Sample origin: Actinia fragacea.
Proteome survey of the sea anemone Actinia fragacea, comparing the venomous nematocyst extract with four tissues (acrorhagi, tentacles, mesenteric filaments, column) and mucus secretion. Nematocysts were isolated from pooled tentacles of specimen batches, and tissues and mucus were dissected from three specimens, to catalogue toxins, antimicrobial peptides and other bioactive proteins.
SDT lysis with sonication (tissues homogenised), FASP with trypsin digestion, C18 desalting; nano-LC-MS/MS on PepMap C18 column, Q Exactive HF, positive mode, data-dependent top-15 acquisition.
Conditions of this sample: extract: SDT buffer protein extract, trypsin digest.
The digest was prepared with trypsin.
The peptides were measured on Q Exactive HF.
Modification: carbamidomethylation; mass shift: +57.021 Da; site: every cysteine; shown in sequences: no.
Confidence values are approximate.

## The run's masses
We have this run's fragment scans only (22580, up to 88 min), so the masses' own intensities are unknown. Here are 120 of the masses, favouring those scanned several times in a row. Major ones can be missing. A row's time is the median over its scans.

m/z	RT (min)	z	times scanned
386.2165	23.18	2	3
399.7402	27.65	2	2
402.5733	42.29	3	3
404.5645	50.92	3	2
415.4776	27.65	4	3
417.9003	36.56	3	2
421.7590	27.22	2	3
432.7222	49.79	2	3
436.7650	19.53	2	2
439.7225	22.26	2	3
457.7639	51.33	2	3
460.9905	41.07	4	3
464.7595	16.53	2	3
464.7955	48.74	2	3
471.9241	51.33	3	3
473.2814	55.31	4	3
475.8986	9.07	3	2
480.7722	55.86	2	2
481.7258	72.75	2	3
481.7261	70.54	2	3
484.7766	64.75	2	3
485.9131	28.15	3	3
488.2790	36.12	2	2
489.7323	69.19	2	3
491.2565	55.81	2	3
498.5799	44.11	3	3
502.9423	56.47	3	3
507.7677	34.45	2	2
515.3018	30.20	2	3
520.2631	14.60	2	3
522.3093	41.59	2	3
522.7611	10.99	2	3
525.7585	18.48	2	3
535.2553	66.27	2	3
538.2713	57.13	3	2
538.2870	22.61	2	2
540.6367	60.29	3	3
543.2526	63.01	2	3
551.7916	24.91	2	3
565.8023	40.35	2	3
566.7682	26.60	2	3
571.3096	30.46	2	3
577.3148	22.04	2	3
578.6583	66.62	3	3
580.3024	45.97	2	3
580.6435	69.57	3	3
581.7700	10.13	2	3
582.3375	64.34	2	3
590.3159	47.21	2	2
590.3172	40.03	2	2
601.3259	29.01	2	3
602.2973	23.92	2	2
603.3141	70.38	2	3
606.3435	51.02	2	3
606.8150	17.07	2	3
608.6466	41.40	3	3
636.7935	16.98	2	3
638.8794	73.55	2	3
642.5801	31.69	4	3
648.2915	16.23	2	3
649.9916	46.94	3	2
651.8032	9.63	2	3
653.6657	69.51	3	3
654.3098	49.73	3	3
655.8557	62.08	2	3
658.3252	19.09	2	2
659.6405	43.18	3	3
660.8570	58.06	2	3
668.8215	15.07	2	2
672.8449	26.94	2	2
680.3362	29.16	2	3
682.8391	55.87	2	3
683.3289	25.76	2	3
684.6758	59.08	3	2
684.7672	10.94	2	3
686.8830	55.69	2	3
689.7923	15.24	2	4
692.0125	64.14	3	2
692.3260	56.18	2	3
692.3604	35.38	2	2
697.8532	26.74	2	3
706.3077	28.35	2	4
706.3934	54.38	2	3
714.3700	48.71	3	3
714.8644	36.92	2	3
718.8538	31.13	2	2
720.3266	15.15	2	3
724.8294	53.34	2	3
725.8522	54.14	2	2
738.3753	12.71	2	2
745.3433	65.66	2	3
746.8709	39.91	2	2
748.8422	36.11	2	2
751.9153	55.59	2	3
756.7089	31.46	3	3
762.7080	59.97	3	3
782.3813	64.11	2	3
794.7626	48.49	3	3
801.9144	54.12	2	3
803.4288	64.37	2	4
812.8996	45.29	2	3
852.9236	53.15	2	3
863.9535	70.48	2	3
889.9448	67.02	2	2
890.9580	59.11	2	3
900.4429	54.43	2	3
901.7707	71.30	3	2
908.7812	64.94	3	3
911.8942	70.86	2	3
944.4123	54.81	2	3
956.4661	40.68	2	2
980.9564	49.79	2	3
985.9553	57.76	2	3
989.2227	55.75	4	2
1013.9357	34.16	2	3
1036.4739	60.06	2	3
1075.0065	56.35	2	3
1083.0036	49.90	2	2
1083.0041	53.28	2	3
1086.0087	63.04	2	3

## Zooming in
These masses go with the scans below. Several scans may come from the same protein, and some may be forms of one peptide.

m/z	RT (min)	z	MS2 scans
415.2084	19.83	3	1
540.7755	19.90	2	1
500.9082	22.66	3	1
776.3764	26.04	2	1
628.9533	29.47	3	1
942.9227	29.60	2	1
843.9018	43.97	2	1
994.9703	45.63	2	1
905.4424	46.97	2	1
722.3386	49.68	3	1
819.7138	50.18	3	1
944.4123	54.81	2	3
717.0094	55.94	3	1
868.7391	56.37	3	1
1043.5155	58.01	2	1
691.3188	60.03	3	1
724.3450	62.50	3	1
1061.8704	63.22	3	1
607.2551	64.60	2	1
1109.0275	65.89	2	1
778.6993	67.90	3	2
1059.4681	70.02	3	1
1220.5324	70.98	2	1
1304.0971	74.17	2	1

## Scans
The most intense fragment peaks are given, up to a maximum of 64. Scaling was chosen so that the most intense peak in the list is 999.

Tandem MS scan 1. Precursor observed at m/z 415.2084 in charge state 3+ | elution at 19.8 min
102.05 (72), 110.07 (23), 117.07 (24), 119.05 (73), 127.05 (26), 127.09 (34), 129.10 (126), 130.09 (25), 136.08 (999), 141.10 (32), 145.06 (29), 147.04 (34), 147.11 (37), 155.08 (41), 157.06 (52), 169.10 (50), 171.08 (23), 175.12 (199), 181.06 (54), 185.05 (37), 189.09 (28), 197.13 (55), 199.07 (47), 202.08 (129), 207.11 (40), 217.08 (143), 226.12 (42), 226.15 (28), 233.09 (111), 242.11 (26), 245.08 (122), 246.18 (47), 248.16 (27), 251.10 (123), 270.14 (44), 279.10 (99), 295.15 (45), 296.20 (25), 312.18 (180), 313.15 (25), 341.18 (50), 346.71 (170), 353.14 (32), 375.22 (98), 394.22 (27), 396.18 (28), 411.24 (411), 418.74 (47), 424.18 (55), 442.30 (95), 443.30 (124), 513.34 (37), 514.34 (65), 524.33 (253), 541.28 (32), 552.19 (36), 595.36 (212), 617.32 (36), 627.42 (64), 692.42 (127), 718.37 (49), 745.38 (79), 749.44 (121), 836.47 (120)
Candidates:
- YDESGPAIVHR - very high
From: Actin, cytoplasmic-like (LOC116305986, A0A6P8IXP3, Actinia tenebrosa)
Assigned peaks:
- imm E, 102.05
- imm H, 110.07
- int SG-CO, 117.07
- int SG-H2O, 127.05
- int GP-CO, 127.09
- imm Y, 136.08
- int PA-CO, 141.10
- int SG, 145.06
- int GP, 155.08
- int PA, 169.10
- y1, 175.12
- int ES-CO, 189.09
- int ES-H2O, 199.07
- int ES, 217.08
- int GPA, 226.12
- int SGP, 242.11
- int DE, 245.08
- a2, 251.10
- b2, 279.10
- y2-NH3, 295.15
- y2, 312.18
- int SGPA, 313.15
- y6^2, 346.71
- y7^2, 375.22
- y3-NH3, 394.22
- y3, 411.24
- y8^2, 418.74
- y4, 524.33
- b5, 552.19
- y5, 595.36
- y6, 692.42
- y7, 749.44
- y8, 836.47

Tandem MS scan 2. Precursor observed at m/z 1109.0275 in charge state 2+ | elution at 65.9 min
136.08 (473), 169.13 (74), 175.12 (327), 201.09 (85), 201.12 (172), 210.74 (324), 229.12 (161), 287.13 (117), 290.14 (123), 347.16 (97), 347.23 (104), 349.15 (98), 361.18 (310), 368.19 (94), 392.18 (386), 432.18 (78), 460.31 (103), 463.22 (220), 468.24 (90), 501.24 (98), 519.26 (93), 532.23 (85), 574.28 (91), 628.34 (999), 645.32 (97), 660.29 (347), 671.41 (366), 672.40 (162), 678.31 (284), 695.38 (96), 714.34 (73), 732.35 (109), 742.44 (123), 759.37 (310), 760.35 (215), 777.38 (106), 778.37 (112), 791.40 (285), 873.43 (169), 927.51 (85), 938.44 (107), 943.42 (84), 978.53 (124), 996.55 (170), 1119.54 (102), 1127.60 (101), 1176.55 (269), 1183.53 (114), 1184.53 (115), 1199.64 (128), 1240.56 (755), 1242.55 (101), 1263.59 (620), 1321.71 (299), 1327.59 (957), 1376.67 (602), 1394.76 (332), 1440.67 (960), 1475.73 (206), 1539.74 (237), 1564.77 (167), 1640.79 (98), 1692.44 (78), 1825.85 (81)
Candidates:
- DLYANTVLSGGSTM(ox)YPGIADR - very high
From: Actin, cytoplasmic-like (LOC116305986, A0A6P8IXP3, Actinia tenebrosa)
Assigned peaks:
- imm Y, 136.08
- y1, 175.12
- a2, 201.12
- b2, 229.12
- int ANT, 287.13
- y2, 290.14
- int YAN, 349.15
- y3, 361.18
- b3, 392.18
- b4, 463.22
- y6, 628.34
- b6-H2O, 660.29
- b6, 678.31
- b7-H2O, 759.37
- b7-NH3, 760.35
- b7, 777.38
- y7, 791.40
- b8-NH3, 873.43
- y8, 938.44
- y11-CH4SO, 1119.54
- y12-CH4SO, 1176.55
- y11, 1183.53
- y11 isotope, 1184.53
- y12, 1240.56
- y13-CH4SO, 1263.59
- y13, 1327.59
- y14-CH4SO, 1376.67
- y14, 1440.67
- y15-CH4SO, 1475.73
- y15, 1539.74
- y16, 1640.79

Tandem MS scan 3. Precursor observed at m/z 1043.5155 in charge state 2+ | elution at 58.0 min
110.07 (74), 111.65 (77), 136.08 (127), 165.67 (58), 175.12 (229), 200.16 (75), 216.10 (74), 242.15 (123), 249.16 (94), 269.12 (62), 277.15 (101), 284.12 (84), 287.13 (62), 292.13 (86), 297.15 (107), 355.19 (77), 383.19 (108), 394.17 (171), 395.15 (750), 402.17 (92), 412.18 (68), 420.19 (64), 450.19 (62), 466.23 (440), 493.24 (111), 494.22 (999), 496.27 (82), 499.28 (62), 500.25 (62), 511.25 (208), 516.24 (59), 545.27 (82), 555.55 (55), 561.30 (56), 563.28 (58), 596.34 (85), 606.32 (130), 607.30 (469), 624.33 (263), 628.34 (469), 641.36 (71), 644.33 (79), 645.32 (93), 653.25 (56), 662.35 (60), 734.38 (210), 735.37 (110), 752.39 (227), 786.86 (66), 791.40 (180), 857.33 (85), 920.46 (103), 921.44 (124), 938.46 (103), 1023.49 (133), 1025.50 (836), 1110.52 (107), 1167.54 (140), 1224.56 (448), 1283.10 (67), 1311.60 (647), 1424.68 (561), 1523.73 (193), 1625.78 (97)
Against scan 2, the neutral mass is about 131.02 Da lighter. Recurring here: that scan's y1, y6 and y7.
Candidates:
- LYANTVLSGGSTMYPGIADR - very high
From: Actin, cytoplasmic-like (LOC116305986, A0A6P8IXP3, Actinia tenebrosa)
Assigned peaks:
- imm Y, 136.08
- y1, 175.12
- int GIA, 242.15
- a2, 249.16
- int ANT-H2O, 269.12
- b2, 277.15
- int ANT, 287.13
- int YANT, 450.19
- b5-H2O, 545.27
- b5, 563.28
- y6, 628.34
- b6-H2O, 644.33
- b6-NH3, 645.32
- b6, 662.35
- y7, 791.40
- y9, 1023.49
- y10, 1110.52
- y11, 1167.54
- y12, 1224.56
- y13, 1311.60
- y14, 1424.68
- y15, 1523.73

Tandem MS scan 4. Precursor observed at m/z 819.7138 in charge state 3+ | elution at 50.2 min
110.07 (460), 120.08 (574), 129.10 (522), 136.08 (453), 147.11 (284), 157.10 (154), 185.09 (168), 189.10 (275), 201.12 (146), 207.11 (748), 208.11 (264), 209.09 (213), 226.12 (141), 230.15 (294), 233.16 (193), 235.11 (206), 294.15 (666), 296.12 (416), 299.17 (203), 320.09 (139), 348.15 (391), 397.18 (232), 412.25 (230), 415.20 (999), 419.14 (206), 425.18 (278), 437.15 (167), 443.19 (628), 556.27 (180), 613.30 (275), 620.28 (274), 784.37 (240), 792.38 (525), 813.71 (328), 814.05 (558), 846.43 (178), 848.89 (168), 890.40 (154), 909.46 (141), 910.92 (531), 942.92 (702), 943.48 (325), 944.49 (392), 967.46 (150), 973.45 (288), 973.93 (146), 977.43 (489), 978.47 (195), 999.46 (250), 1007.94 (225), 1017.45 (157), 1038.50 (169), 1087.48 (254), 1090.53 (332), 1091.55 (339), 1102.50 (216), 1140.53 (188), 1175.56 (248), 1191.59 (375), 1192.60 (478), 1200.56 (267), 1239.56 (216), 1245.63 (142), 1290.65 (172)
Candidates:
- QPSFLGMESAGIHETTYNSIM(ox)K - high
From: Actin, cytoplasmic-like (LOC116305986, A0A6P8IXP3, Actinia tenebrosa)
Assigned peaks:
- imm H, 110.07
- imm F, 120.08
- y1-H2O, 129.10
- imm Y, 136.08
- y1, 147.11
- int PS-CO, 157.10
- int PS, 185.09
- int SI, 201.12
- int SF-CO, 207.11
- b2-H2O, 208.11
- b2-NH3, 209.09
- b2, 226.12
- y2-CH4SO, 230.15
- int SF, 235.11
- y2, 294.15
- b3-NH3, 296.12
- b4-NH3, 443.19
- b5-NH3, 556.27
- b6-NH3, 613.30
- y10^2, 620.28
- y14^2, 784.37
- p-H2O^3, 813.71
- p-NH3^3, 814.05
- y15^2, 848.89
- b8, 890.40
- y8-CH4SO, 909.46
- y17-CH4SO^2, 910.92
- y17^2, 942.92
- y18-CH4SO^2, 967.46
- y8, 973.45
- b18-NH3^2, 973.93
- b9, 977.43
- y18^2, 999.46
- b19-NH3^2, 1017.45
- y9-CH4SO, 1038.50
- b11-H2O, 1087.48
- y9, 1102.50
- y10-CH4SO, 1175.56
- b12-H2O, 1200.56
- y10, 1239.56

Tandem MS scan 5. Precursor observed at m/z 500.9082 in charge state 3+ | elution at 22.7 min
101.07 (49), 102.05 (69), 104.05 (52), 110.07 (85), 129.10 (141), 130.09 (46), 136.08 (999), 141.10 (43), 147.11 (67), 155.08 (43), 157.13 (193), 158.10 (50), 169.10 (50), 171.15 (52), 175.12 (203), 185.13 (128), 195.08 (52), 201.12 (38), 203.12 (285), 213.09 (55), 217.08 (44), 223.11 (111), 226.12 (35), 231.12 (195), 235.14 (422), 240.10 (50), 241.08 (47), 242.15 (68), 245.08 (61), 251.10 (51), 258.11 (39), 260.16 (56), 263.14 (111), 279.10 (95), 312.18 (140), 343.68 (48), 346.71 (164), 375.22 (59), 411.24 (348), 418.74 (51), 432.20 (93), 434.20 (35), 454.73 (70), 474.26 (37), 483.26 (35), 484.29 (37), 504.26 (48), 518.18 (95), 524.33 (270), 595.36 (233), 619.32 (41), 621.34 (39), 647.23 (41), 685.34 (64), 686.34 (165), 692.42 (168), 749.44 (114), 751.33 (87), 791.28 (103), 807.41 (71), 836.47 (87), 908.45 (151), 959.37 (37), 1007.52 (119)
Relative to scan 1, the neutral mass is about 257.10 Da heavier. Shared peaks include scan 1's y4, y5, y6, y6^2, y7, y7^2, y8 and y8^2.
Candidates:
- QEYDESGPAIVHR - very high
From: Actin, cytoplasmic-like (LOC116305986, A0A6P8IXP3, Actinia tenebrosa)
Assigned peaks:
- a1, 101.07
- imm E, 102.05
- imm H, 110.07
- imm Y, 136.08
- int PA-CO, 141.10
- int GP, 155.08
- int AI-CO, 157.13
- int PA, 169.10
- y1, 175.12
- int AI, 185.13
- int ES, 217.08
- int GPA, 226.12
- b2-H2O, 240.10
- b2-NH3, 241.08
- int DE, 245.08
- int YD-CO, 251.10
- b2, 258.11
- int YD, 279.10
- y2, 312.18
- y6^2, 346.71
- y7^2, 375.22
- y3, 411.24
- y8^2, 418.74
- y9-H2O^2, 474.26
- y9^2, 483.26
- b4-H2O, 518.18
- y4, 524.33
- y5, 595.36
- b5-H2O, 647.23
- y6, 692.42
- y7, 749.44
- b7-H2O, 791.28
- y8, 836.47
- b9-H2O, 959.37

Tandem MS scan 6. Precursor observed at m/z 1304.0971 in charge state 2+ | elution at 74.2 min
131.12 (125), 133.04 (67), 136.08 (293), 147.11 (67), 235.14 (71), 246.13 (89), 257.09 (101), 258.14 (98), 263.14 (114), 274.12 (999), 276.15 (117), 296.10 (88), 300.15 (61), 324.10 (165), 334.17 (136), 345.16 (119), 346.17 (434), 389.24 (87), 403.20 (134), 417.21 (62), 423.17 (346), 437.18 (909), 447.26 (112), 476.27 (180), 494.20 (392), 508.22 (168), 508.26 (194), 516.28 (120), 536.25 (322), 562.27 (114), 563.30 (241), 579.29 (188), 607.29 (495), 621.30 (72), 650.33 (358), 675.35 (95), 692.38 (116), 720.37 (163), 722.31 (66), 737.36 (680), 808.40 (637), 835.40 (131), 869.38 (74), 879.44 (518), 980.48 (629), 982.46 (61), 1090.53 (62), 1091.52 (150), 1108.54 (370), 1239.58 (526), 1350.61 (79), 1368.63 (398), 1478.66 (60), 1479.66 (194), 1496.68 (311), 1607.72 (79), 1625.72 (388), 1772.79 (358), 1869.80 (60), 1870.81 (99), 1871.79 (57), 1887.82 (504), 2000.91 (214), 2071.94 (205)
Candidates:
- LCYVALDFEQEMQTAASSSSLEK - very high
From: Actin, cytoplasmic-like (LOC116305986, A0A6P8IXP3, Actinia tenebrosa)
Assigned peaks:
- imm C(cam), 133.04
- imm Y, 136.08
- y1, 147.11
- int YV-CO, 235.14
- a2, 246.13
- y2-H2O, 258.14
- int YV, 263.14
- b2, 274.12
- y2, 276.15
- int CY-CO, 296.10
- int ALD, 300.15
- int CY, 324.10
- int YVA, 334.17
- y3, 389.24
- int CYV, 423.17
- b3, 437.18
- int YVAL, 447.26
- y4, 476.27
- int CYVA, 494.20
- a4, 508.26
- b4, 536.25
- y5, 563.30
- a5, 579.29
- b5, 607.29
- y6, 650.33
- a6, 692.38
- b6, 720.37
- y7, 737.36
- y8, 808.40
- b7, 835.40
- y9, 879.44
- y10, 980.48
- b8, 982.46
- y11-H2O, 1090.53
- y11-NH3, 1091.52
- y11, 1108.54
- y14-NH3, 1479.66
- y14, 1496.68
- y15-H2O, 1607.72
- y15, 1625.72
- y16, 1772.79
- y17-H2O, 1869.80
- b16, 1870.81
- y17, 1887.82
- y18, 2000.91
- y19, 2071.94

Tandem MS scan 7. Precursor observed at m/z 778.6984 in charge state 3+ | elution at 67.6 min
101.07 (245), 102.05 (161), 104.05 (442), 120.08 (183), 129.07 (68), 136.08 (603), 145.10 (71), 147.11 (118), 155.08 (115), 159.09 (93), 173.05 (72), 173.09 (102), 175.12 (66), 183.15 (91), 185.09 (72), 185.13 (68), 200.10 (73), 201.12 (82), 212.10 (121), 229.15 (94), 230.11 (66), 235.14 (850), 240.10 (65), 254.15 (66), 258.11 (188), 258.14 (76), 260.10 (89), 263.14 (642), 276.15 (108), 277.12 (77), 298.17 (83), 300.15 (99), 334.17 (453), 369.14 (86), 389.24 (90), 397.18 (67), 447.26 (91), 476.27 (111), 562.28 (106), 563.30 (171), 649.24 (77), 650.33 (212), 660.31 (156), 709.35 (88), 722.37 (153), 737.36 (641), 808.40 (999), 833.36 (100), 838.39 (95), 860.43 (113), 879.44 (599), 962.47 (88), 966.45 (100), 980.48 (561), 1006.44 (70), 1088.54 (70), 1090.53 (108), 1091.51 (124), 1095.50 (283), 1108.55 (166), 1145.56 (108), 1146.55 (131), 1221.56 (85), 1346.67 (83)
Against scan 6, this peptide measures about 273.11 Da lighter. The peaks in common include scan 6's y4, y5, y6, y7, y8, y9, y10 and y11. Shifted by that mass: scan 6's b4 to 263.14 (b2 here), b5 to 334.17 (b3 here), b6 to 447.26 (b4 here), b7 to 562.28 (b5 here), b8 to 709.35 (b6 here).
Candidates:
- YVALDFEQEMQTAASSSSLEK - very high
From: Actin, cytoplasmic-like (LOC116305986, A0A6P8IXP3, Actinia tenebrosa)
Assigned peaks:
- imm Q, 101.07
- imm E, 102.05
- imm M, 104.05
- imm F, 120.08
- imm Y, 136.08
- int TA-CO, 145.10
- y1, 147.11
- int TA-H2O, 155.08
- int TA, 173.09
- int AL, 185.13
- int SL, 201.12
- int QT-H2O, 212.10
- int QT, 230.11
- a2, 235.14
- int EQ-H2O, 240.10
- int EQ, 258.11
- y2-H2O, 258.14
- int MQ, 260.10
- b2, 263.14
- y2, 276.15
- int FE, 277.12
- int ALD, 300.15
- b3, 334.17
- y3, 389.24
- b4, 447.26
- y4, 476.27
- b5, 562.28
- y5, 563.30
- y6, 650.33
- b6, 709.35
- y7, 737.36
- y8, 808.40
- b7, 838.39
- y9, 879.44
- y10-H2O, 962.47
- b8, 966.45
- y10, 980.48
- y11-H2O, 1090.53
- y11-NH3, 1091.51
- b9, 1095.50
- y11, 1108.55
- y12-H2O, 1221.56

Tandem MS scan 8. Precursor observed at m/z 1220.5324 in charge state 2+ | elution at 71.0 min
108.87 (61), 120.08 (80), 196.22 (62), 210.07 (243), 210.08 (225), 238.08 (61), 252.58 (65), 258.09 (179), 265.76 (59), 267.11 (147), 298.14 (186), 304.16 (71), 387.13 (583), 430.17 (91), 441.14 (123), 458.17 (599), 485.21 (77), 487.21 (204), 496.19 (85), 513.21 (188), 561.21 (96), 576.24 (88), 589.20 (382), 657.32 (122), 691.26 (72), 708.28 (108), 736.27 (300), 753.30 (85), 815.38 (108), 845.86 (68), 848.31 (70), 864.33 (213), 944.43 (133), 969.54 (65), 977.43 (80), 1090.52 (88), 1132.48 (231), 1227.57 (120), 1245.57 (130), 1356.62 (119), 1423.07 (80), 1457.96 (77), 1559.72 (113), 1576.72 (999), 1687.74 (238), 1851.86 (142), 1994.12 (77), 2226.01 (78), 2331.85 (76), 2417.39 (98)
Candidates:
- CPEAMFQPSFLGMESAGIHETT - very high
From: Actin, cytoplasmic-like (LOC116305986, A0A6P8IXP3, Actinia tenebrosa)
Assigned peaks:
- imm F, 120.08
- b2, 258.09
- int HE, 267.11
- int PEA, 298.14
- b3, 387.13
- a4, 430.17
- b4, 458.17
- y4, 487.21
- a5, 561.21
- int PEAMF, 576.24
- b5, 589.20
- y6, 657.32
- a6, 708.28
- b6, 736.27
- y8, 815.38
- b7, 864.33
- y9, 944.43
- y11, 1132.48
- y12-H2O, 1227.57
- y12, 1245.57
- y15, 1576.72
- y16-NH3, 1687.74
- y17, 1851.86

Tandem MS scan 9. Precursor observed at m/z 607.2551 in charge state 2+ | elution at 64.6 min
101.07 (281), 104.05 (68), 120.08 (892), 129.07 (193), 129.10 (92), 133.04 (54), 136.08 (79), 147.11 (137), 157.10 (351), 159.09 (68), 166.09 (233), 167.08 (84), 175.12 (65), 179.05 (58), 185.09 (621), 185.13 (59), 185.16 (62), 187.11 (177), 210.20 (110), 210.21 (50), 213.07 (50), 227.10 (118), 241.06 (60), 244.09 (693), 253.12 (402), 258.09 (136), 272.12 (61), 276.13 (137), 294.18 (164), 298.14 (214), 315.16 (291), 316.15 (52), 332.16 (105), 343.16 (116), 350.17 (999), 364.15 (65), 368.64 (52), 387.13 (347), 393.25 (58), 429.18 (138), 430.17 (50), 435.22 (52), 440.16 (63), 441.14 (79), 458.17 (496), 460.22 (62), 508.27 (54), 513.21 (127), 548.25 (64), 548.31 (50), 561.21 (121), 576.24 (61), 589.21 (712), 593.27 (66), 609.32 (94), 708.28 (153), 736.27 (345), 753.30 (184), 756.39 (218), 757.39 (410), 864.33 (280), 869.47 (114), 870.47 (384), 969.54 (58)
Relative to scan 8, the neutral mass is about 1226.55 Da lighter. Recurring here: scan 8's b2, b3, b4, b5, b6 and b7. Moved by the same mass: scan 8's y15 to 350.17 (y3 here).
Candidates:
- CPEAMFQPSF - very high
From: Actin, cytoplasmic-like (LOC116305986, A0A6P8IXP3, Actinia tenebrosa)
Assigned peaks:
- imm Q, 101.07
- imm M, 104.05
- imm F, 120.08
- a1, 133.04
- int PS-CO, 157.10
- y1, 166.09
- int PS-H2O, 167.08
- int PS, 185.09
- int PE, 227.10
- y2, 253.12
- b2, 258.09
- int FQ, 276.13
- int PEA, 298.14
- y3-H2O, 332.16
- y3, 350.17
- b3, 387.13
- int PEAM, 429.18
- a4, 430.17
- b4-H2O, 440.16
- b4, 458.17
- y4-H2O, 460.22
- a5, 561.21
- int PEAMF, 576.24
- b5, 589.21
- a6, 708.28
- b6, 736.27
- b7, 864.33

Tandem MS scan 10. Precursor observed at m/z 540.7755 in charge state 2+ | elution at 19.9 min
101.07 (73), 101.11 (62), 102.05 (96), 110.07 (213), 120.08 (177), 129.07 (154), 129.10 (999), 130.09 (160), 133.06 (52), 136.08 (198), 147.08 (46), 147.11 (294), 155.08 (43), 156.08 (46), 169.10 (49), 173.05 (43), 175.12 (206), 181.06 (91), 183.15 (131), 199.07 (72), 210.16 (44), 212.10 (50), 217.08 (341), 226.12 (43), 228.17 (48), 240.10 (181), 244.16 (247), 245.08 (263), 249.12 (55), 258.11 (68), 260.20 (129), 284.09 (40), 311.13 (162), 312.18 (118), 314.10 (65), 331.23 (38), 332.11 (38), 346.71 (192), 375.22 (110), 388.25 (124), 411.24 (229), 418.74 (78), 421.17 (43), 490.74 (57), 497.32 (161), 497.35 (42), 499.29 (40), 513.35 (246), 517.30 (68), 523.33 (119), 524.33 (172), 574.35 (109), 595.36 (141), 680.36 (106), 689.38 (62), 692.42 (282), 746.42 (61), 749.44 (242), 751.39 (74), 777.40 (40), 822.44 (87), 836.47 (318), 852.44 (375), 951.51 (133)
Compared with scan 1, this peptide measures about 163.07 Da lighter. The peaks in common include that scan's y4, y5, y6, y6^2, y7, y7^2, y8 and y8^2.
Candidates:
- DESGPAIVHR - very high
From: Actin, cytoplasmic-like (LOC116305986, A0A6P8IXP3, Actinia tenebrosa)
Assigned peaks:
- imm E, 102.05
- imm H, 110.07
- y1, 175.12
- a2, 217.08
- int GPA, 226.12
- b2, 245.08
- y2, 312.18
- b3-H2O, 314.10
- b3, 332.11
- y6^2, 346.71
- y7^2, 375.22
- y3, 411.24
- y8^2, 418.74
- y4, 524.33
- y5, 595.36
- y6, 692.42
- y7, 749.44
- y8, 836.47

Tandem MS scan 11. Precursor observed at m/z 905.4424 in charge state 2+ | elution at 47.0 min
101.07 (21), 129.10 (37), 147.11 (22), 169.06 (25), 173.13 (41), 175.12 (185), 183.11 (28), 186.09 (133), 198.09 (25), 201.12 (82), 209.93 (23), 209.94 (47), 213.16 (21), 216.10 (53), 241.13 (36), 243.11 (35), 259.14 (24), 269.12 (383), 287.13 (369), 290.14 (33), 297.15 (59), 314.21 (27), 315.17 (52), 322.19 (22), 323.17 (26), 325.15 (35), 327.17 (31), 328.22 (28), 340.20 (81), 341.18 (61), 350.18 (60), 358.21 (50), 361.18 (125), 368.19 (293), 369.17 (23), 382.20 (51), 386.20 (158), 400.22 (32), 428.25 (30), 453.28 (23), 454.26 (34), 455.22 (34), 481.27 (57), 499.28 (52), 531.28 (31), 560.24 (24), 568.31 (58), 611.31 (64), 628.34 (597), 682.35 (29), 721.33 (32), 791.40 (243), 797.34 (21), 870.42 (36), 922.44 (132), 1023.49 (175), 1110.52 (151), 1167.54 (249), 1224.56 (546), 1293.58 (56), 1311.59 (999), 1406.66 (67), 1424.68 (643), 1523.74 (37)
Compared with scan 3, this peptide measures about 276.15 Da lighter. Shared peaks include scan 3's y7, y9, y10, y11, y12, y13, y14 and y15. Shifted by that mass: scan 3's b5 to 287.13 (b3 here), b6 to 386.20 (b4 here).
Candidates:
- ANTVLSGGSTMYPGIADR - very high
From: Actin, cytoplasmic-like (LOC116305986, A0A6P8IXP3, Actinia tenebrosa)
Assigned peaks:
- b2-NH3, 169.06
- int TV-CO, 173.13
- y1, 175.12
- int TV-H2O, 183.11
- b2, 186.09
- int NT-H2O, 198.09
- int TV, 201.12
- int VL, 213.16
- int NT, 216.10
- a3, 259.14
- b3-H2O, 269.12
- b3, 287.13
- y2, 290.14
- int NTV-H2O, 297.15
- int TVL, 314.21
- int NTV, 315.17
- a4, 358.21
- y3, 361.18
- b4-H2O, 368.19
- b4-NH3, 369.17
- b4, 386.20
- int NTVL, 428.25
- b5-H2O, 481.27
- b5, 499.28
- y5, 531.28
- b6-H2O, 568.31
- y6-NH3, 611.31
- y6, 628.34
- b8-H2O, 682.35
- y7, 791.40
- b10-H2O, 870.42
- y8, 922.44
- y9, 1023.49
- y10, 1110.52
- y11, 1167.54
- y12, 1224.56
- y13-H2O, 1293.58
- y13, 1311.59
- y14-H2O, 1406.66
- y14, 1424.68
- y15, 1523.74

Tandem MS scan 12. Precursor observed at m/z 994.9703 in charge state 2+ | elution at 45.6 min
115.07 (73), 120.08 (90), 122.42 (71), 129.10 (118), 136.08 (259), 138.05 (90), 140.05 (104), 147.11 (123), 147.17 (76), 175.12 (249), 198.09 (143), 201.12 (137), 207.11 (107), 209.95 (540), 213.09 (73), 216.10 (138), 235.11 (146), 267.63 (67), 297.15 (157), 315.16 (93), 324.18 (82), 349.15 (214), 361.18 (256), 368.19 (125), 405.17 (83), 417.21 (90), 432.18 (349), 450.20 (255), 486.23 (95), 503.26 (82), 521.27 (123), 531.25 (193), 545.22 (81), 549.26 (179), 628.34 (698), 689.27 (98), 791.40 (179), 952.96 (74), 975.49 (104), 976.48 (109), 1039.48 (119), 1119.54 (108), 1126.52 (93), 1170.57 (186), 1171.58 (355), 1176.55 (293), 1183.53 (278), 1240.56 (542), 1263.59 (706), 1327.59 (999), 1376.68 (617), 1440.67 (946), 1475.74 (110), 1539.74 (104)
Relative to scan 2, the neutral mass is about 228.11 Da lighter. Recurring here: scan 2's y3, y6, y7, y11, y12, y13, y14 and y15. Moved by the same mass: scan 2's b4 to 235.11 (b2 here), b6 to 450.20 (b4 here), b7 to 549.26 (b5 here).
Candidates:
- YANTVLSGGSTM(ox)YPGIADR - very high
From: Actin, cytoplasmic-like (LOC116305986, A0A6P8IXP3, Actinia tenebrosa)
Assigned peaks:
- imm Y, 136.08
- y1, 175.12
- int NT-H2O, 198.09
- int TV, 201.12
- a2, 207.11
- int NT, 216.10
- b2, 235.11
- int NTV-H2O, 297.15
- int NTV, 315.16
- b3, 349.15
- y3, 361.18
- b4-H2O, 432.18
- b4, 450.20
- a5, 521.27
- b5-H2O, 531.25
- b5, 549.26
- y6, 628.34
- y7, 791.40
- y9-CH4SO, 975.49
- y9-CH4SO isotope, 976.48
- y9, 1039.48
- y11-CH4SO, 1119.54
- y10, 1126.52
- y12-CH4SO, 1176.55
- y11, 1183.53
- y12, 1240.56
- y13-CH4SO, 1263.59
- y13, 1327.59
- y14-CH4SO, 1376.68
- y14, 1440.67
- y15-CH4SO, 1475.74
- y15, 1539.74

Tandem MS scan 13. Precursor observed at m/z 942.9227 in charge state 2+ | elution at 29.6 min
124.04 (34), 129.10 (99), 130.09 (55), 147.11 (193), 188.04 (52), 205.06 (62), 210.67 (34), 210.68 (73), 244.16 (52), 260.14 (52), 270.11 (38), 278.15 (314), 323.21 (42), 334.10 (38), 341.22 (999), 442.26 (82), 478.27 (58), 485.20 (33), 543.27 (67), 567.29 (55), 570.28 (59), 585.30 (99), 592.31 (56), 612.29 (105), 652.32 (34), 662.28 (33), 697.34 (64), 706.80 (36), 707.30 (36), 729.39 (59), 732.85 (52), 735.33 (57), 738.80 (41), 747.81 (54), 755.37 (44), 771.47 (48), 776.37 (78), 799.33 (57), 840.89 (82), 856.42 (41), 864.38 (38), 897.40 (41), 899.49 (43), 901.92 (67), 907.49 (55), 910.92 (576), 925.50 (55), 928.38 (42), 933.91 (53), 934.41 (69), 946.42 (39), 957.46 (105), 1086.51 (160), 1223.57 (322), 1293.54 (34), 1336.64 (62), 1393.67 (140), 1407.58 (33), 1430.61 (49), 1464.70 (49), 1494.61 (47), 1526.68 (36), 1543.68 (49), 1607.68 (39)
Candidates:
- GM(ox)ESAGIHETTYNSIMK - very high
From: Actin, cytoplasmic-like (LOC116305986, A0A6P8IXP3, Actinia tenebrosa)
Assigned peaks:
- y1-H2O, 129.10
- y1-NH3, 130.09
- y1, 147.11
- b2, 205.06
- y2-H2O, 260.14
- b3-CH4SO, 270.11
- y2, 278.15
- b3, 334.10
- y4, 478.27
- b6-CH4SO, 485.20
- y5, 592.31
- y10^2, 612.29
- b7, 662.28
- y12^2, 697.34
- y13^2, 732.85
- b8-CH4SO, 735.33
- b14-H2O^2, 738.80
- b14^2, 747.81
- y6, 755.37
- y14^2, 776.37
- b8, 799.33
- y15^2, 840.89
- y7, 856.42
- b9-CH4SO, 864.38
- p-CH4SO^2, 910.92
- b9, 928.38
- p-H2O^2, 933.91
- p-NH3^2, 934.41
- y8, 957.46
- y9, 1086.51
- y10, 1223.57
- b12, 1293.54
- y11, 1336.64
- y12, 1393.67
- b13, 1407.58
- b14-CH4SO, 1430.61
- y13, 1464.70
- b14, 1494.61
- b15, 1607.68

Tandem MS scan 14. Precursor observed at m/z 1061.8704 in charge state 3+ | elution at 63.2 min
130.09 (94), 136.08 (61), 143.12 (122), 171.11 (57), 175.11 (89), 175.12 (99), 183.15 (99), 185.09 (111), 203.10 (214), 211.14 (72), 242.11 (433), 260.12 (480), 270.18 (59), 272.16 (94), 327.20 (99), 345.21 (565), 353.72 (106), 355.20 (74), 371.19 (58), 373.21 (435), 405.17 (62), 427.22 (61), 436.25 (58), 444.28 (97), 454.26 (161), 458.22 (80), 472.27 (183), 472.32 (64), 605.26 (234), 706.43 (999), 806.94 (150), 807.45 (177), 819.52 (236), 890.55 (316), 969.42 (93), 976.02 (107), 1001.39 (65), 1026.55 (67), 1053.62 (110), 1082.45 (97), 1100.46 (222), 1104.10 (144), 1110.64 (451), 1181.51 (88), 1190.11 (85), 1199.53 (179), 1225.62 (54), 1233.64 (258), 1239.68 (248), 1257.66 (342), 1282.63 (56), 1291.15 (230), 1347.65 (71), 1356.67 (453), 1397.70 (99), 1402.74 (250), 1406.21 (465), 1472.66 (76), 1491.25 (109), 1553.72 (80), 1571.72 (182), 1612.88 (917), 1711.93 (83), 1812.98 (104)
Candidates:
- TTGIVMDSGDGVTHTVPIYEGYALPHAILR - high
From: Actin, cytoplasmic-like (LOC116305986, A0A6P8IXP3, Actinia tenebrosa)
Assigned peaks:
- imm Y, 136.08
- int GI-CO, 143.12
- int GI, 171.11
- a2, 175.11
- y1, 175.12
- int PI-CO, 183.15
- b2-H2O, 185.09
- b2, 203.10
- int PI, 211.14
- b3-H2O, 242.11
- b3, 260.12
- int GIV, 270.18
- int TGI, 272.16
- a4, 345.21
- y6^2, 353.72
- b4-H2O, 355.20
- b4, 373.21
- a5, 444.28
- b5-H2O, 454.26
- b5, 472.27
- y4, 472.32
- y6, 706.43
- y14^2, 806.94
- y14^2 isotope, 807.45
- y7, 819.52
- y8, 890.55
- y9, 1053.62
- y20^2, 1104.10
- y10, 1110.64
- y22^2, 1190.11
- y23^2, 1233.64
- y11, 1239.68
- y24-NH3^2, 1282.63
- y24^2, 1291.15
- b26-H2O^2, 1347.65
- y25^2, 1356.67
- y26-NH3^2, 1397.70
- y12, 1402.74
- y26^2, 1406.21
- b15, 1472.66
- y28^2, 1491.25
- b16-H2O, 1553.72
- b16, 1571.72
- y14, 1612.88
- y15, 1711.93
- y16, 1812.98

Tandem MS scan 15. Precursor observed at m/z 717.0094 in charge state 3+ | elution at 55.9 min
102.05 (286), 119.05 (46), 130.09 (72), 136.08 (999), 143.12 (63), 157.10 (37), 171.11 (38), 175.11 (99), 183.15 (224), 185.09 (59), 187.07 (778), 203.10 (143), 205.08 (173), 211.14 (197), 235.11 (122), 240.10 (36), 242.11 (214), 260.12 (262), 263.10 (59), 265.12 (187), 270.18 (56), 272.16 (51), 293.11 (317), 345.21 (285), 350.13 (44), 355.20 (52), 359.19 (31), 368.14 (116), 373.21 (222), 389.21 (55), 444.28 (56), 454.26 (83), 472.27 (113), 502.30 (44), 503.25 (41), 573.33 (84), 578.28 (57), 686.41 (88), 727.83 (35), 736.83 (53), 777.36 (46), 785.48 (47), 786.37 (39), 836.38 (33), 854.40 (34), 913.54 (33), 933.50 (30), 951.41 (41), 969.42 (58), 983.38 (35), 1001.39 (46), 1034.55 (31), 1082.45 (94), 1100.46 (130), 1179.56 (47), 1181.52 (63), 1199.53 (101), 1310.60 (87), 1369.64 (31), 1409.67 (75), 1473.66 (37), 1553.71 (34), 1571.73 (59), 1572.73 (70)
Compared with scan 14, the neutral mass is about 1034.58 Da lighter. The peaks in common include that scan's b2, b3, b4, b5 and b16.
Candidates:
- TTGIVMDSGDGVTHTVPIYEG - high
From: Actin, cytoplasmic-like (LOC116305986, A0A6P8IXP3, Actinia tenebrosa)
Assigned peaks:
- imm E, 102.05
- imm Y, 136.08
- int GI-CO, 143.12
- int GV, 157.10
- int GI, 171.11
- a2, 175.11
- int PI-CO, 183.15
- b2-H2O, 185.09
- y2-H2O, 187.07
- b2, 203.10
- y2, 205.08
- int PI, 211.14
- b3-H2O, 242.11
- b3, 260.12
- int YE-CO, 265.12
- int GIV, 270.18
- int TGI, 272.16
- int YE, 293.11
- a4, 345.21
- y3-H2O, 350.13
- b4-H2O, 355.20
- y3, 368.14
- b4, 373.21
- a5, 444.28
- b5-H2O, 454.26
- b5, 472.27
- int PIYE, 503.25
- y5, 578.28
- b15-H2O^2, 727.83
- b15^2, 736.83
- b16-H2O^2, 777.36
- b16^2, 786.37
- b16-H2O, 1553.71
- b16, 1571.73
- b16 isotope, 1572.73

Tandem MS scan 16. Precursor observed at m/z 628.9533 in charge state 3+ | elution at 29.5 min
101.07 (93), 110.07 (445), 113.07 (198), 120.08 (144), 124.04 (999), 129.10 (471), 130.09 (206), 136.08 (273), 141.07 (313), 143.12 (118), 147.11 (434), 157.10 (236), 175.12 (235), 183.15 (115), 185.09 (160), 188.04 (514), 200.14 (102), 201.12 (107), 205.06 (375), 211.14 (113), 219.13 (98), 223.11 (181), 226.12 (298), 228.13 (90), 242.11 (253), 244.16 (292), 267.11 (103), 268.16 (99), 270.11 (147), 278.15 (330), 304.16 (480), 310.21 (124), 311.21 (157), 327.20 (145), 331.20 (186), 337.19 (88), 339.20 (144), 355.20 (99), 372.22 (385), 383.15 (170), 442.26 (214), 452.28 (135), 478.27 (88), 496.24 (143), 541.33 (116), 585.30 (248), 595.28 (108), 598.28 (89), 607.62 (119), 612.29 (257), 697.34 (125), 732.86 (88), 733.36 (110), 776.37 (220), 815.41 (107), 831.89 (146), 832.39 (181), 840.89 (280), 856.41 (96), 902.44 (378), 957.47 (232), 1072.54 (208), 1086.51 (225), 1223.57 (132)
Same neutral mass as scan 13, in a different charge state and at about the same time. The peaks in common include that scan's y8, y9, y10, y10^2, y12^2, y13^2, y14^2 and y15^2.
Candidates:
- GM(ox)ESAGIHETTYNSIMK - very high
From: Actin, cytoplasmic-like (LOC116305986, A0A6P8IXP3, Actinia tenebrosa)
Assigned peaks:
- imm H, 110.07
- y1-H2O, 129.10
- y1-NH3, 130.09
- imm Y, 136.08
- b2-CH4SO, 141.07
- y1, 147.11
- b2, 205.06
- b3-CH4SO, 270.11
- y2, 278.15
- y4, 478.27
- b7-CH4SO, 598.28
- p-CH4SO^3, 607.62
- y10^2, 612.29
- y12^2, 697.34
- y13^2, 732.86
- y13^2 isotope, 733.36
- y14^2, 776.37
- y15-H2O^2, 831.89
- y15-H2O^2 isotope, 832.39
- y15^2, 840.89
- y7, 856.41
- y8, 957.47
- y9, 1086.51
- y10, 1223.57

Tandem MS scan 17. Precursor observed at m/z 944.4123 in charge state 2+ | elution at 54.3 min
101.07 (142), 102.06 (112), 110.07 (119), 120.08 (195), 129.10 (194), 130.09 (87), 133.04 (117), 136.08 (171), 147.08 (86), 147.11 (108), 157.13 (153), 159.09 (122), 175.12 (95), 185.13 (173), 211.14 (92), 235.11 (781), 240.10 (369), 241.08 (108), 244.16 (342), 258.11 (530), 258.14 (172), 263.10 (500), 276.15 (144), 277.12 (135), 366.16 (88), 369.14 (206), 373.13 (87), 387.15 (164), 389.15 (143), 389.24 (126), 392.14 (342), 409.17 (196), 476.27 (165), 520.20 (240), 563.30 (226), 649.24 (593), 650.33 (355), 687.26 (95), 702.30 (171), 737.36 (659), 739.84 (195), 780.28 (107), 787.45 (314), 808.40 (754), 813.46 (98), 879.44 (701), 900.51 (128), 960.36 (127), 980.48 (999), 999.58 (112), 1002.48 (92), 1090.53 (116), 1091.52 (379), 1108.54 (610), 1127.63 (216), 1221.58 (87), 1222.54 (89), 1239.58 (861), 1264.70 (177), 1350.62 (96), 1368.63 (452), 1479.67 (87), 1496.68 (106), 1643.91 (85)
Against scan 7, this peptide measures about 446.26 Da lighter. The peaks in common include that scan's y4, y5, y6, y7, y8, y9, y10 and y11. Moved by the same mass: that scan's b9 to 649.24 (b5 here).
Candidates:
- DFEQEMQTAASSSSLEK - high
From: Actin, cytoplasmic-like (LOC116305986, A0A6P8IXP3, Actinia tenebrosa)
Assigned peaks:
- imm Q, 101.07
- imm E, 102.06
- imm F, 120.08
- y1-H2O, 129.10
- y1-NH3, 130.09
- y1, 147.11
- a2, 235.11
- int EQ-H2O, 240.10
- int EQ, 258.11
- y2-H2O, 258.14
- b2, 263.10
- y2, 276.15
- int FE, 277.12
- int EQE-H2O, 369.14
- int EQE, 387.15
- int QEM, 389.15
- y3, 389.24
- b3, 392.14
- y4, 476.27
- b4, 520.20
- y5, 563.30
- b5, 649.24
- y6, 650.33
- y7, 737.36
- y14-H2O^2, 739.84
- b6, 780.28
- y8, 808.40
- y9, 879.44
- y10, 980.48
- y11-H2O, 1090.53
- y11-NH3, 1091.52
- y11, 1108.54
- y12-H2O, 1221.58
- y12, 1239.58
- y13-H2O, 1350.62
- y13, 1368.63
- y14-NH3, 1479.67
- y14, 1496.68

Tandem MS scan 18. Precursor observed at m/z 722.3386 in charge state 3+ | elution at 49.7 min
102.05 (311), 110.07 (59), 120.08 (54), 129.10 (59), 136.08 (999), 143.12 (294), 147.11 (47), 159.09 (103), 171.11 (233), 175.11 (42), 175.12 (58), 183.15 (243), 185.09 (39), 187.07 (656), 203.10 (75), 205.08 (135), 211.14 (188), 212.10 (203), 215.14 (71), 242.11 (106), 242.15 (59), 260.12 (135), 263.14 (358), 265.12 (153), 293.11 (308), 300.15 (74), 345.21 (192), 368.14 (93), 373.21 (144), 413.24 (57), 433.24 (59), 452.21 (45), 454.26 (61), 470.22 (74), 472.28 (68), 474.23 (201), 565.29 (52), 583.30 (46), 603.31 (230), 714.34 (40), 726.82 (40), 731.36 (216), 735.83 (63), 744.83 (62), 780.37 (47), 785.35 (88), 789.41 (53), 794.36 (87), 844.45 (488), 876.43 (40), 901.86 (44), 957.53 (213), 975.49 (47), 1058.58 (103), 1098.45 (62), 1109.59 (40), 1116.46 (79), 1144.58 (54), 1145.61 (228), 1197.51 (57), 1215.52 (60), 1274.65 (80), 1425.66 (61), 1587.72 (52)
Relative to scan 15, the neutral mass is about 15.99 Da heavier. Recurring here: scan 15's b2, b3, b4, b5, y2 and y3. Shifted by that mass, divided by the ion's charge: that scan's b15^2 to 744.83, b16 to 1587.72, b16^2 to 794.36.
Candidates:
- TTGIVM(ox)DSGDGVTHTVPIYEG - high
From: Actin, cytoplasmic-like (LOC116305986, A0A6P8IXP3, Actinia tenebrosa)
Assigned peaks:
- imm E, 102.05
- imm H, 110.07
- imm Y, 136.08
- a2, 175.11
- b2-H2O, 185.09
- y2-H2O, 187.07
- b2, 203.10
- y2, 205.08
- b3-H2O, 242.11
- b3, 260.12
- a4, 345.21
- y3, 368.14
- b4, 373.21
- b5-H2O, 454.26
- b5, 472.28
- b15-H2O^2, 735.83
- b15^2, 744.83
- b16-H2O^2, 785.35
- b16^2, 794.36
- b16, 1587.72

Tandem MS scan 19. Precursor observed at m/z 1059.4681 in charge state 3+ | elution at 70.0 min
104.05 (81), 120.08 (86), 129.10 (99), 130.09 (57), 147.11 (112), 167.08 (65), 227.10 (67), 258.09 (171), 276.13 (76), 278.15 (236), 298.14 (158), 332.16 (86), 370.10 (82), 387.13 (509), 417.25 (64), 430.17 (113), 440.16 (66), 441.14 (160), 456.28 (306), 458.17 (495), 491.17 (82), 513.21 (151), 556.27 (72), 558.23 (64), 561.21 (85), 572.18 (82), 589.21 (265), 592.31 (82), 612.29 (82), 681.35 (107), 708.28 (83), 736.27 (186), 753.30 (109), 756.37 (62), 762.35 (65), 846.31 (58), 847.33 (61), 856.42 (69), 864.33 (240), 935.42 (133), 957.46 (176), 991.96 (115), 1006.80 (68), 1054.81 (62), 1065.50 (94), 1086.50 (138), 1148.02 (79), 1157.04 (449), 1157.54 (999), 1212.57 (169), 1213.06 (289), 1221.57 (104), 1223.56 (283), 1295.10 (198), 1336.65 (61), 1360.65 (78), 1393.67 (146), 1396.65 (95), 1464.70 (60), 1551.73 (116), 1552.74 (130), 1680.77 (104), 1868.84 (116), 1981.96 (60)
Relative to scan 8, this peptide measures about 736.33 Da heavier. Recurring here: that scan's b2, b3, b4, b5, b6 and b7. Moved by the same mass: that scan's y4 to 1223.56 (y10 here), y6 to 1393.67 (y12 here), y8 to 1551.73 (y14 here), y9 to 1680.77 (y15 here), y11 to 1868.84 (y17 here).
Candidates:
- CPEAMFQPSFLGMESAGIHETTYNSIMK - high
From: Actin, cytoplasmic-like (LOC116305986, A0A6P8IXP3, Actinia tenebrosa)
Assigned peaks:
- imm M, 104.05
- imm F, 120.08
- y1-H2O, 129.10
- y1-NH3, 130.09
- y1, 147.11
- int PE, 227.10
- b2, 258.09
- int FQ, 276.13
- y2, 278.15
- int PEA, 298.14
- int PSF, 332.16
- b3, 387.13
- a4, 430.17
- b4-H2O, 440.16
- b4, 458.17
- a5, 561.21
- b5, 589.21
- y5, 592.31
- y10^2, 612.29
- a6, 708.28
- b6, 736.27
- b7-H2O, 846.31
- y7, 856.42
- b7, 864.33
- y8, 957.46
- y9, 1086.50
- y21-H2O^2, 1148.02
- y21^2, 1157.04
- y21^2 isotope, 1157.54
- y22-NH3^2, 1212.57
- y10, 1223.56
- y11, 1336.65
- y12, 1393.67
- y13, 1464.70
- y14, 1551.73
- y14 isotope, 1552.74
- y15, 1680.77
- y17, 1868.84

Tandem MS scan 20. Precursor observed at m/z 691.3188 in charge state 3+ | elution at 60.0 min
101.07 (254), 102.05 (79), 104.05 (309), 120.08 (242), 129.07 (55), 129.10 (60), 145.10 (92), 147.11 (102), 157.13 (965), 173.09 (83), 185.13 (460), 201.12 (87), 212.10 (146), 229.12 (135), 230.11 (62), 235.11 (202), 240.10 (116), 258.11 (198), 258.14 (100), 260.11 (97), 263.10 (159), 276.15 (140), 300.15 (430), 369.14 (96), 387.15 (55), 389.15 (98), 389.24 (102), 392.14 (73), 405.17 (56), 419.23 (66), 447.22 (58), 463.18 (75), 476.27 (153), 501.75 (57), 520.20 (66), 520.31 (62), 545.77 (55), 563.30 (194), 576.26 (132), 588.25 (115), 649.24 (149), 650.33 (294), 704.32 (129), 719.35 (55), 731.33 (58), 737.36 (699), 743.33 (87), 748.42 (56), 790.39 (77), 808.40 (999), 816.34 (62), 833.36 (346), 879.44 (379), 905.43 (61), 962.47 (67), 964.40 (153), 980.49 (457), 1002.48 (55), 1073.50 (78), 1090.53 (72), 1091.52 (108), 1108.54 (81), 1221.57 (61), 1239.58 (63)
Relative to scan 17, this peptide measures about 184.12 Da heavier. Recurring here: that scan's y5, y6, y7, y8, y9, y10, y11 and y12. Moved by the same mass: scan 17's b2 to 447.22 (b4 here), b3 to 576.26 (b5 here), b4 to 704.32 (b6 here), b5 to 833.36 (b7 here), b6 to 964.40 (b8 here).
Candidates:
- ALDFEQEMQTAASSSSLEK - very high
From: Actin, cytoplasmic-like (LOC116305986, A0A6P8IXP3, Actinia tenebrosa)
Assigned peaks:
- imm Q, 101.07
- imm E, 102.05
- imm M, 104.05
- imm F, 120.08
- y1-H2O, 129.10
- int TA-CO, 145.10
- y1, 147.11
- a2, 157.13
- int TA, 173.09
- b2, 185.13
- int SL, 201.12
- int QT-H2O, 212.10
- int LD, 229.12
- int QT, 230.11
- int DF-CO, 235.11
- int EQ-H2O, 240.10
- int EQ, 258.11
- y2-H2O, 258.14
- int MQ, 260.11
- int DF, 263.10
- y2, 276.15
- b3, 300.15
- int EQE-H2O, 369.14
- int EQE, 387.15
- int QEM, 389.15
- y3, 389.24
- int DFE, 392.14
- int FEQ, 405.17
- a4, 419.23
- b4, 447.22
- y4, 476.27
- int DFEQ, 520.20
- y11-H2O^2, 545.77
- y5, 563.30
- b5, 576.26
- y6, 650.33
- b6, 704.32
- y7-H2O, 719.35
- y7, 737.36
- y8-H2O, 790.39
- y8, 808.40
- b7-NH3, 816.34
- b7, 833.36
- y9, 879.44
- y10-H2O, 962.47
- b8, 964.40
- y10, 980.49
- y11-H2O, 1090.53
- y11-NH3, 1091.52
- y11, 1108.54
- y12-H2O, 1221.57
- y12, 1239.58

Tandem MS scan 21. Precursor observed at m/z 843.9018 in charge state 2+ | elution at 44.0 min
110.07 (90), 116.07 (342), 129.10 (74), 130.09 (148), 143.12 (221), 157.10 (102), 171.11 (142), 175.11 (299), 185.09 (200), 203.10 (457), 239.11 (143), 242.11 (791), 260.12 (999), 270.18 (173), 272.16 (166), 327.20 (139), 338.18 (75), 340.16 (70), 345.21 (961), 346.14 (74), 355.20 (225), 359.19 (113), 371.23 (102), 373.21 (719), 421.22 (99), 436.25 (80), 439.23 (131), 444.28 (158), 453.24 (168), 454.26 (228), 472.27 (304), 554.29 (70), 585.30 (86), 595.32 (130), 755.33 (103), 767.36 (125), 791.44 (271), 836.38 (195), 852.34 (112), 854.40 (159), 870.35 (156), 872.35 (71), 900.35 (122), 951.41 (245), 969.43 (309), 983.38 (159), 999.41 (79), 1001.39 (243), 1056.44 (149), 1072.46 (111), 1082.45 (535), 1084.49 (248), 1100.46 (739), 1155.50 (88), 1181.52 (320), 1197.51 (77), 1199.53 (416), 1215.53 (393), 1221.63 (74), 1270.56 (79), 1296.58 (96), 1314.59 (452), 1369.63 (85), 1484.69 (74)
Against scan 15, this peptide measures about 462.22 Da lighter. Recurring here: that scan's b2, b3, b4 and b5.
Candidates:
- TTGIVMDSGDGVTHTVP - very high
From: Actin, cytoplasmic-like (LOC116305986, A0A6P8IXP3, Actinia tenebrosa)
Assigned peaks:
- imm H, 110.07
- y1, 116.07
- int GV-CO, 129.10
- int GI-CO, 143.12
- int GV, 157.10
- int GI, 171.11
- a2, 175.11
- b2-H2O, 185.09
- b2, 203.10
- int TH, 239.11
- b3-H2O, 242.11
- b3, 260.12
- int GIV, 270.18
- int TGI, 272.16
- int VTH, 338.18
- int THT, 340.16
- a4, 345.21
- int VMD, 346.14
- b4-H2O, 355.20
- int TGIV, 371.23
- b4, 373.21
- int VTHT, 439.23
- a5, 444.28
- y4, 453.24
- b5-H2O, 454.26
- b5, 472.27
- y5, 554.29
- b6-H2O, 585.30
- y11, 1084.49
- y12-H2O, 1197.51
- y12, 1215.53
- y13-H2O, 1296.58
- y13, 1314.59
- y15, 1484.69

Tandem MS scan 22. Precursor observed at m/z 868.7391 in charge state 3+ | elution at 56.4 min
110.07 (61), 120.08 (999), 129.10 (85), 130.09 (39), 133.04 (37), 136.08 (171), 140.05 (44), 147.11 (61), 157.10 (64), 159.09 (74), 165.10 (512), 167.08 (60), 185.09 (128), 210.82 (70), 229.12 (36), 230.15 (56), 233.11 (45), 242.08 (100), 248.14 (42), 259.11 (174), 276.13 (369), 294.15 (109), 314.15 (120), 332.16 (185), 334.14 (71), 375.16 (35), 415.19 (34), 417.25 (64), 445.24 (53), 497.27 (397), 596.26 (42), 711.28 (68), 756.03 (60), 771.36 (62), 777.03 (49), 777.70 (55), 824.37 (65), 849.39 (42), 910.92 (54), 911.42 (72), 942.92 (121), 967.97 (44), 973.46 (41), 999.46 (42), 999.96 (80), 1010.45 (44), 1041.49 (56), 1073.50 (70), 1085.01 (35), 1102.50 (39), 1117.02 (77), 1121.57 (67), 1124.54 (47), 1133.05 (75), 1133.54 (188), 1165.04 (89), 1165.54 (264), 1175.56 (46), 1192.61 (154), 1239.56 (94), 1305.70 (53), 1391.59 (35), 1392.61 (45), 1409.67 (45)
Compared with scan 4, this peptide measures about 147.08 Da heavier. Shared peaks include scan 4's y1, y2, y8, y9, y10, y17^2 and y18^2.
Candidates:
- FQPSFLGMESAGIHETTYNSIM(ox)K - high
From: Actin, cytoplasmic-like (LOC116305986, A0A6P8IXP3, Actinia tenebrosa)
Assigned peaks:
- imm H, 110.07
- imm F, 120.08
- y1-H2O, 129.10
- y1-NH3, 130.09
- imm Y, 136.08
- y1, 147.11
- y2-CH4SO, 230.15
- a2, 248.14
- b2-NH3, 259.11
- b2, 276.13
- y2, 294.15
- int PSF-H2O, 314.15
- int PSF, 332.16
- int PSFL, 445.24
- y6, 771.36
- y21^3, 777.03
- y17-CH4SO^2, 910.92
- y17-CH4SO^2 isotope, 911.42
- y17^2, 942.92
- y8, 973.46
- y18^2, 999.46
- y18^2 isotope, 999.96
- y9, 1102.50
- y21-CH4SO^2, 1133.05
- y21-CH4SO^2 isotope, 1133.54
- y21^2, 1165.04
- y10-CH4SO, 1175.56
- y10, 1239.56
- y12, 1409.67

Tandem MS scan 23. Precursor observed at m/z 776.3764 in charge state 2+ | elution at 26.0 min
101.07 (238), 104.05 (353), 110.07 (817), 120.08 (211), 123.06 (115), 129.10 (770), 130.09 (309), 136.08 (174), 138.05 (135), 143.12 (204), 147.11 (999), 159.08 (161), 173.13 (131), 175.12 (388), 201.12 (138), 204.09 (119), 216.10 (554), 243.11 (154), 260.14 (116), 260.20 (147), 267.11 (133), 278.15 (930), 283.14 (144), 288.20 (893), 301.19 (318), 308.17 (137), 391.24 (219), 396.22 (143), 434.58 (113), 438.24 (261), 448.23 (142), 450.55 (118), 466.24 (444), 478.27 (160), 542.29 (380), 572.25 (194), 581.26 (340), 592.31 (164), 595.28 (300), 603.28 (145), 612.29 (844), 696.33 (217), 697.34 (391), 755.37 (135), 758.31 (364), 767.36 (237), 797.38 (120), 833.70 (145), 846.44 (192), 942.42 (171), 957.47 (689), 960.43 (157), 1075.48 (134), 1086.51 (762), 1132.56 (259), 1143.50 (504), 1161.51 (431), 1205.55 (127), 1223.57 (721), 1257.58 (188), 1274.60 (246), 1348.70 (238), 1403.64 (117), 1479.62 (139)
Against scan 19, this peptide measures about 1624.64 Da lighter. The peaks in common include scan 19's y1, y2, y5, y8, y9, y10 and y10^2.
Candidates:
- SAGIHETTYNSIMK - very high
From: Actin, cytoplasmic-like (LOC116305986, A0A6P8IXP3, Actinia tenebrosa)
Assigned peaks:
- imm M, 104.05
- imm H, 110.07
- y1-H2O, 129.10
- y1-NH3, 130.09
- imm Y, 136.08
- y1, 147.11
- b2, 159.08
- int SI-CO, 173.13
- int SI, 201.12
- b3, 216.10
- y2-H2O, 260.14
- int HE, 267.11
- y2, 278.15
- int GIH, 308.17
- y3, 391.24
- a5, 438.24
- b5-H2O, 448.23
- b5, 466.24
- y4, 478.27
- b11-H2O^2, 572.25
- b11^2, 581.26
- y5, 592.31
- b6, 595.28
- y10-H2O^2, 603.28
- y10^2, 612.29
- b7, 696.33
- y12^2, 697.34
- y6, 755.37
- p-H2O^2, 767.36
- b8, 797.38
- b9-H2O, 942.42
- y8, 957.47
- b9, 960.43
- y9, 1086.51
- b11-H2O, 1143.50
- b11, 1161.51
- y10-H2O, 1205.55
- y10, 1223.57
- b12-NH3, 1257.58
- b12, 1274.60

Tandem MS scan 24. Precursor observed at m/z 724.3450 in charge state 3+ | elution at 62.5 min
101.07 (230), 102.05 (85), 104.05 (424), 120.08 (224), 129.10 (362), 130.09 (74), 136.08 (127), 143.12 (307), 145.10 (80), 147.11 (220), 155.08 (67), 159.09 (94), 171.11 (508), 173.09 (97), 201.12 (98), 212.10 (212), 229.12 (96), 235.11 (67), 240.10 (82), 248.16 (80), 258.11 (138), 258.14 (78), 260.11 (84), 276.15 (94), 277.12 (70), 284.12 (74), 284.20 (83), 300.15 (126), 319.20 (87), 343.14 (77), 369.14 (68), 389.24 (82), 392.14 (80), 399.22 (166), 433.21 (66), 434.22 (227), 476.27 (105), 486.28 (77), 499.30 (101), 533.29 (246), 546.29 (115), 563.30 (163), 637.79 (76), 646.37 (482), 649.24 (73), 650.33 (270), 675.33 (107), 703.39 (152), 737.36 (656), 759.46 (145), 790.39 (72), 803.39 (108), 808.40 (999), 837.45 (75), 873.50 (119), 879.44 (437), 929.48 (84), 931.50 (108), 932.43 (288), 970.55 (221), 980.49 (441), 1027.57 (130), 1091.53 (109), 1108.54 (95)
Compared with scan 20, the neutral mass is about 99.08 Da heavier. Recurring here: that scan's y4, y5, y6, y7, y8, y9, y10 and y11. Moved by the same mass: that scan's b3 to 399.22 (b4 here), b4 to 546.29 (b5 here), b5 to 675.33 (b6 here), b6 to 803.39 (b7 here), b7 to 932.43 (b8 here).
Candidates:
- VALDFEQEMQTAASSSSLEK - very high
From: Actin, cytoplasmic-like (LOC116305986, A0A6P8IXP3, Actinia tenebrosa)
Assigned peaks:
- imm Q, 101.07
- imm E, 102.05
- imm M, 104.05
- imm F, 120.08
- y1-H2O, 129.10
- y1-NH3, 130.09
- a2, 143.12
- int TA-CO, 145.10
- y1, 147.11
- int TA-H2O, 155.08
- b2, 171.11
- int TA, 173.09
- int SL, 201.12
- int LD, 229.12
- int EQ-H2O, 240.10
- int EQ, 258.11
- y2-H2O, 258.14
- int MQ, 260.11
- y2, 276.15
- int FE, 277.12
- b3, 284.20
- int ALD, 300.15
- y3, 389.24
- int DFE, 392.14
- b4, 399.22
- y4, 476.27
- b5, 546.29
- y5, 563.30
- y6, 650.33
- b6, 675.33
- y7, 737.36
- y8-H2O, 790.39
- b7, 803.39
- y8, 808.40
- y9, 879.44
- b8, 932.43
- y10, 980.49
- y11, 1108.54

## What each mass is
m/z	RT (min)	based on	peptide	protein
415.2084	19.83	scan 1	YDESGPAIVHR	Actin, cytoplasmic-like (A0A6P8IXP3)
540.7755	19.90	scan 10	DESGPAIVHR	Actin, cytoplasmic-like (A0A6P8IXP3)
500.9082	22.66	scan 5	QEYDESGPAIVHR	Actin, cytoplasmic-like (A0A6P8IXP3)
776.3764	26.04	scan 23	SAGIHETTYNSIMK	Actin, cytoplasmic-like (A0A6P8IXP3)
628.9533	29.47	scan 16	GM(ox)ESAGIHETTYNSIMK	Actin, cytoplasmic-like (A0A6P8IXP3)
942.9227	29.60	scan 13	GM(ox)ESAGIHETTYNSIMK	Actin, cytoplasmic-like (A0A6P8IXP3)
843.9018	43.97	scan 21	TTGIVMDSGDGVTHTVP	Actin, cytoplasmic-like (A0A6P8IXP3)
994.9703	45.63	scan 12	YANTVLSGGSTM(ox)YPGIADR	Actin, cytoplasmic-like (A0A6P8IXP3)
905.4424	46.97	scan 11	ANTVLSGGSTMYPGIADR	Actin, cytoplasmic-like (A0A6P8IXP3)
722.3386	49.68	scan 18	TTGIVM(ox)DSGDGVTHTVPIYEG	Actin, cytoplasmic-like (A0A6P8IXP3)
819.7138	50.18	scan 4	QPSFLGMESAGIHETTYNSIM(ox)K	Actin, cytoplasmic-like (A0A6P8IXP3)
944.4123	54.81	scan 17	DFEQEMQTAASSSSLEK	Actin, cytoplasmic-like (A0A6P8IXP3)
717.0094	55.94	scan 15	TTGIVMDSGDGVTHTVPIYEG	Actin, cytoplasmic-like (A0A6P8IXP3)
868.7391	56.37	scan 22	FQPSFLGMESAGIHETTYNSIM(ox)K	Actin, cytoplasmic-like (A0A6P8IXP3)
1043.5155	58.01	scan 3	LYANTVLSGGSTMYPGIADR	Actin, cytoplasmic-like (A0A6P8IXP3)
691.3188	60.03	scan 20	ALDFEQEMQTAASSSSLEK	Actin, cytoplasmic-like (A0A6P8IXP3)
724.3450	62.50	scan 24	VALDFEQEMQTAASSSSLEK	Actin, cytoplasmic-like (A0A6P8IXP3)
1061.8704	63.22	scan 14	TTGIVMDSGDGVTHTVPIYEGYALPHAILR	Actin, cytoplasmic-like (A0A6P8IXP3)
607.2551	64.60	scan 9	CPEAMFQPSF	Actin, cytoplasmic-like (A0A6P8IXP3)
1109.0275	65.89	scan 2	DLYANTVLSGGSTM(ox)YPGIADR	Actin, cytoplasmic-like (A0A6P8IXP3)
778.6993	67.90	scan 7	YVALDFEQEMQTAASSSSLEK	Actin, cytoplasmic-like (A0A6P8IXP3)
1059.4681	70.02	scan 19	CPEAMFQPSFLGMESAGIHETTYNSIMK	Actin, cytoplasmic-like (A0A6P8IXP3)
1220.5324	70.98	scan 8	CPEAMFQPSFLGMESAGIHETT	Actin, cytoplasmic-like (A0A6P8IXP3)
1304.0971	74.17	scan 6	LCYVALDFEQEMQTAASSSSLEK	Actin, cytoplasmic-like (A0A6P8IXP3)

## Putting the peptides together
- Scans 1, 2, 3, 4, 5, 6, 7, 8, 9, 10, 11, 12, 13, 14, 15, 16, 17, 18, 19, 20, 21, 22, 23 and 24: 22 peptides of Actin, cytoplasmic-like (LOC116305986, A0A6P8IXP3, Actinia tenebrosa). These scans cover residues 149-178, 217-239, 258-285, 293-313 and 361-373 of its 376 residues.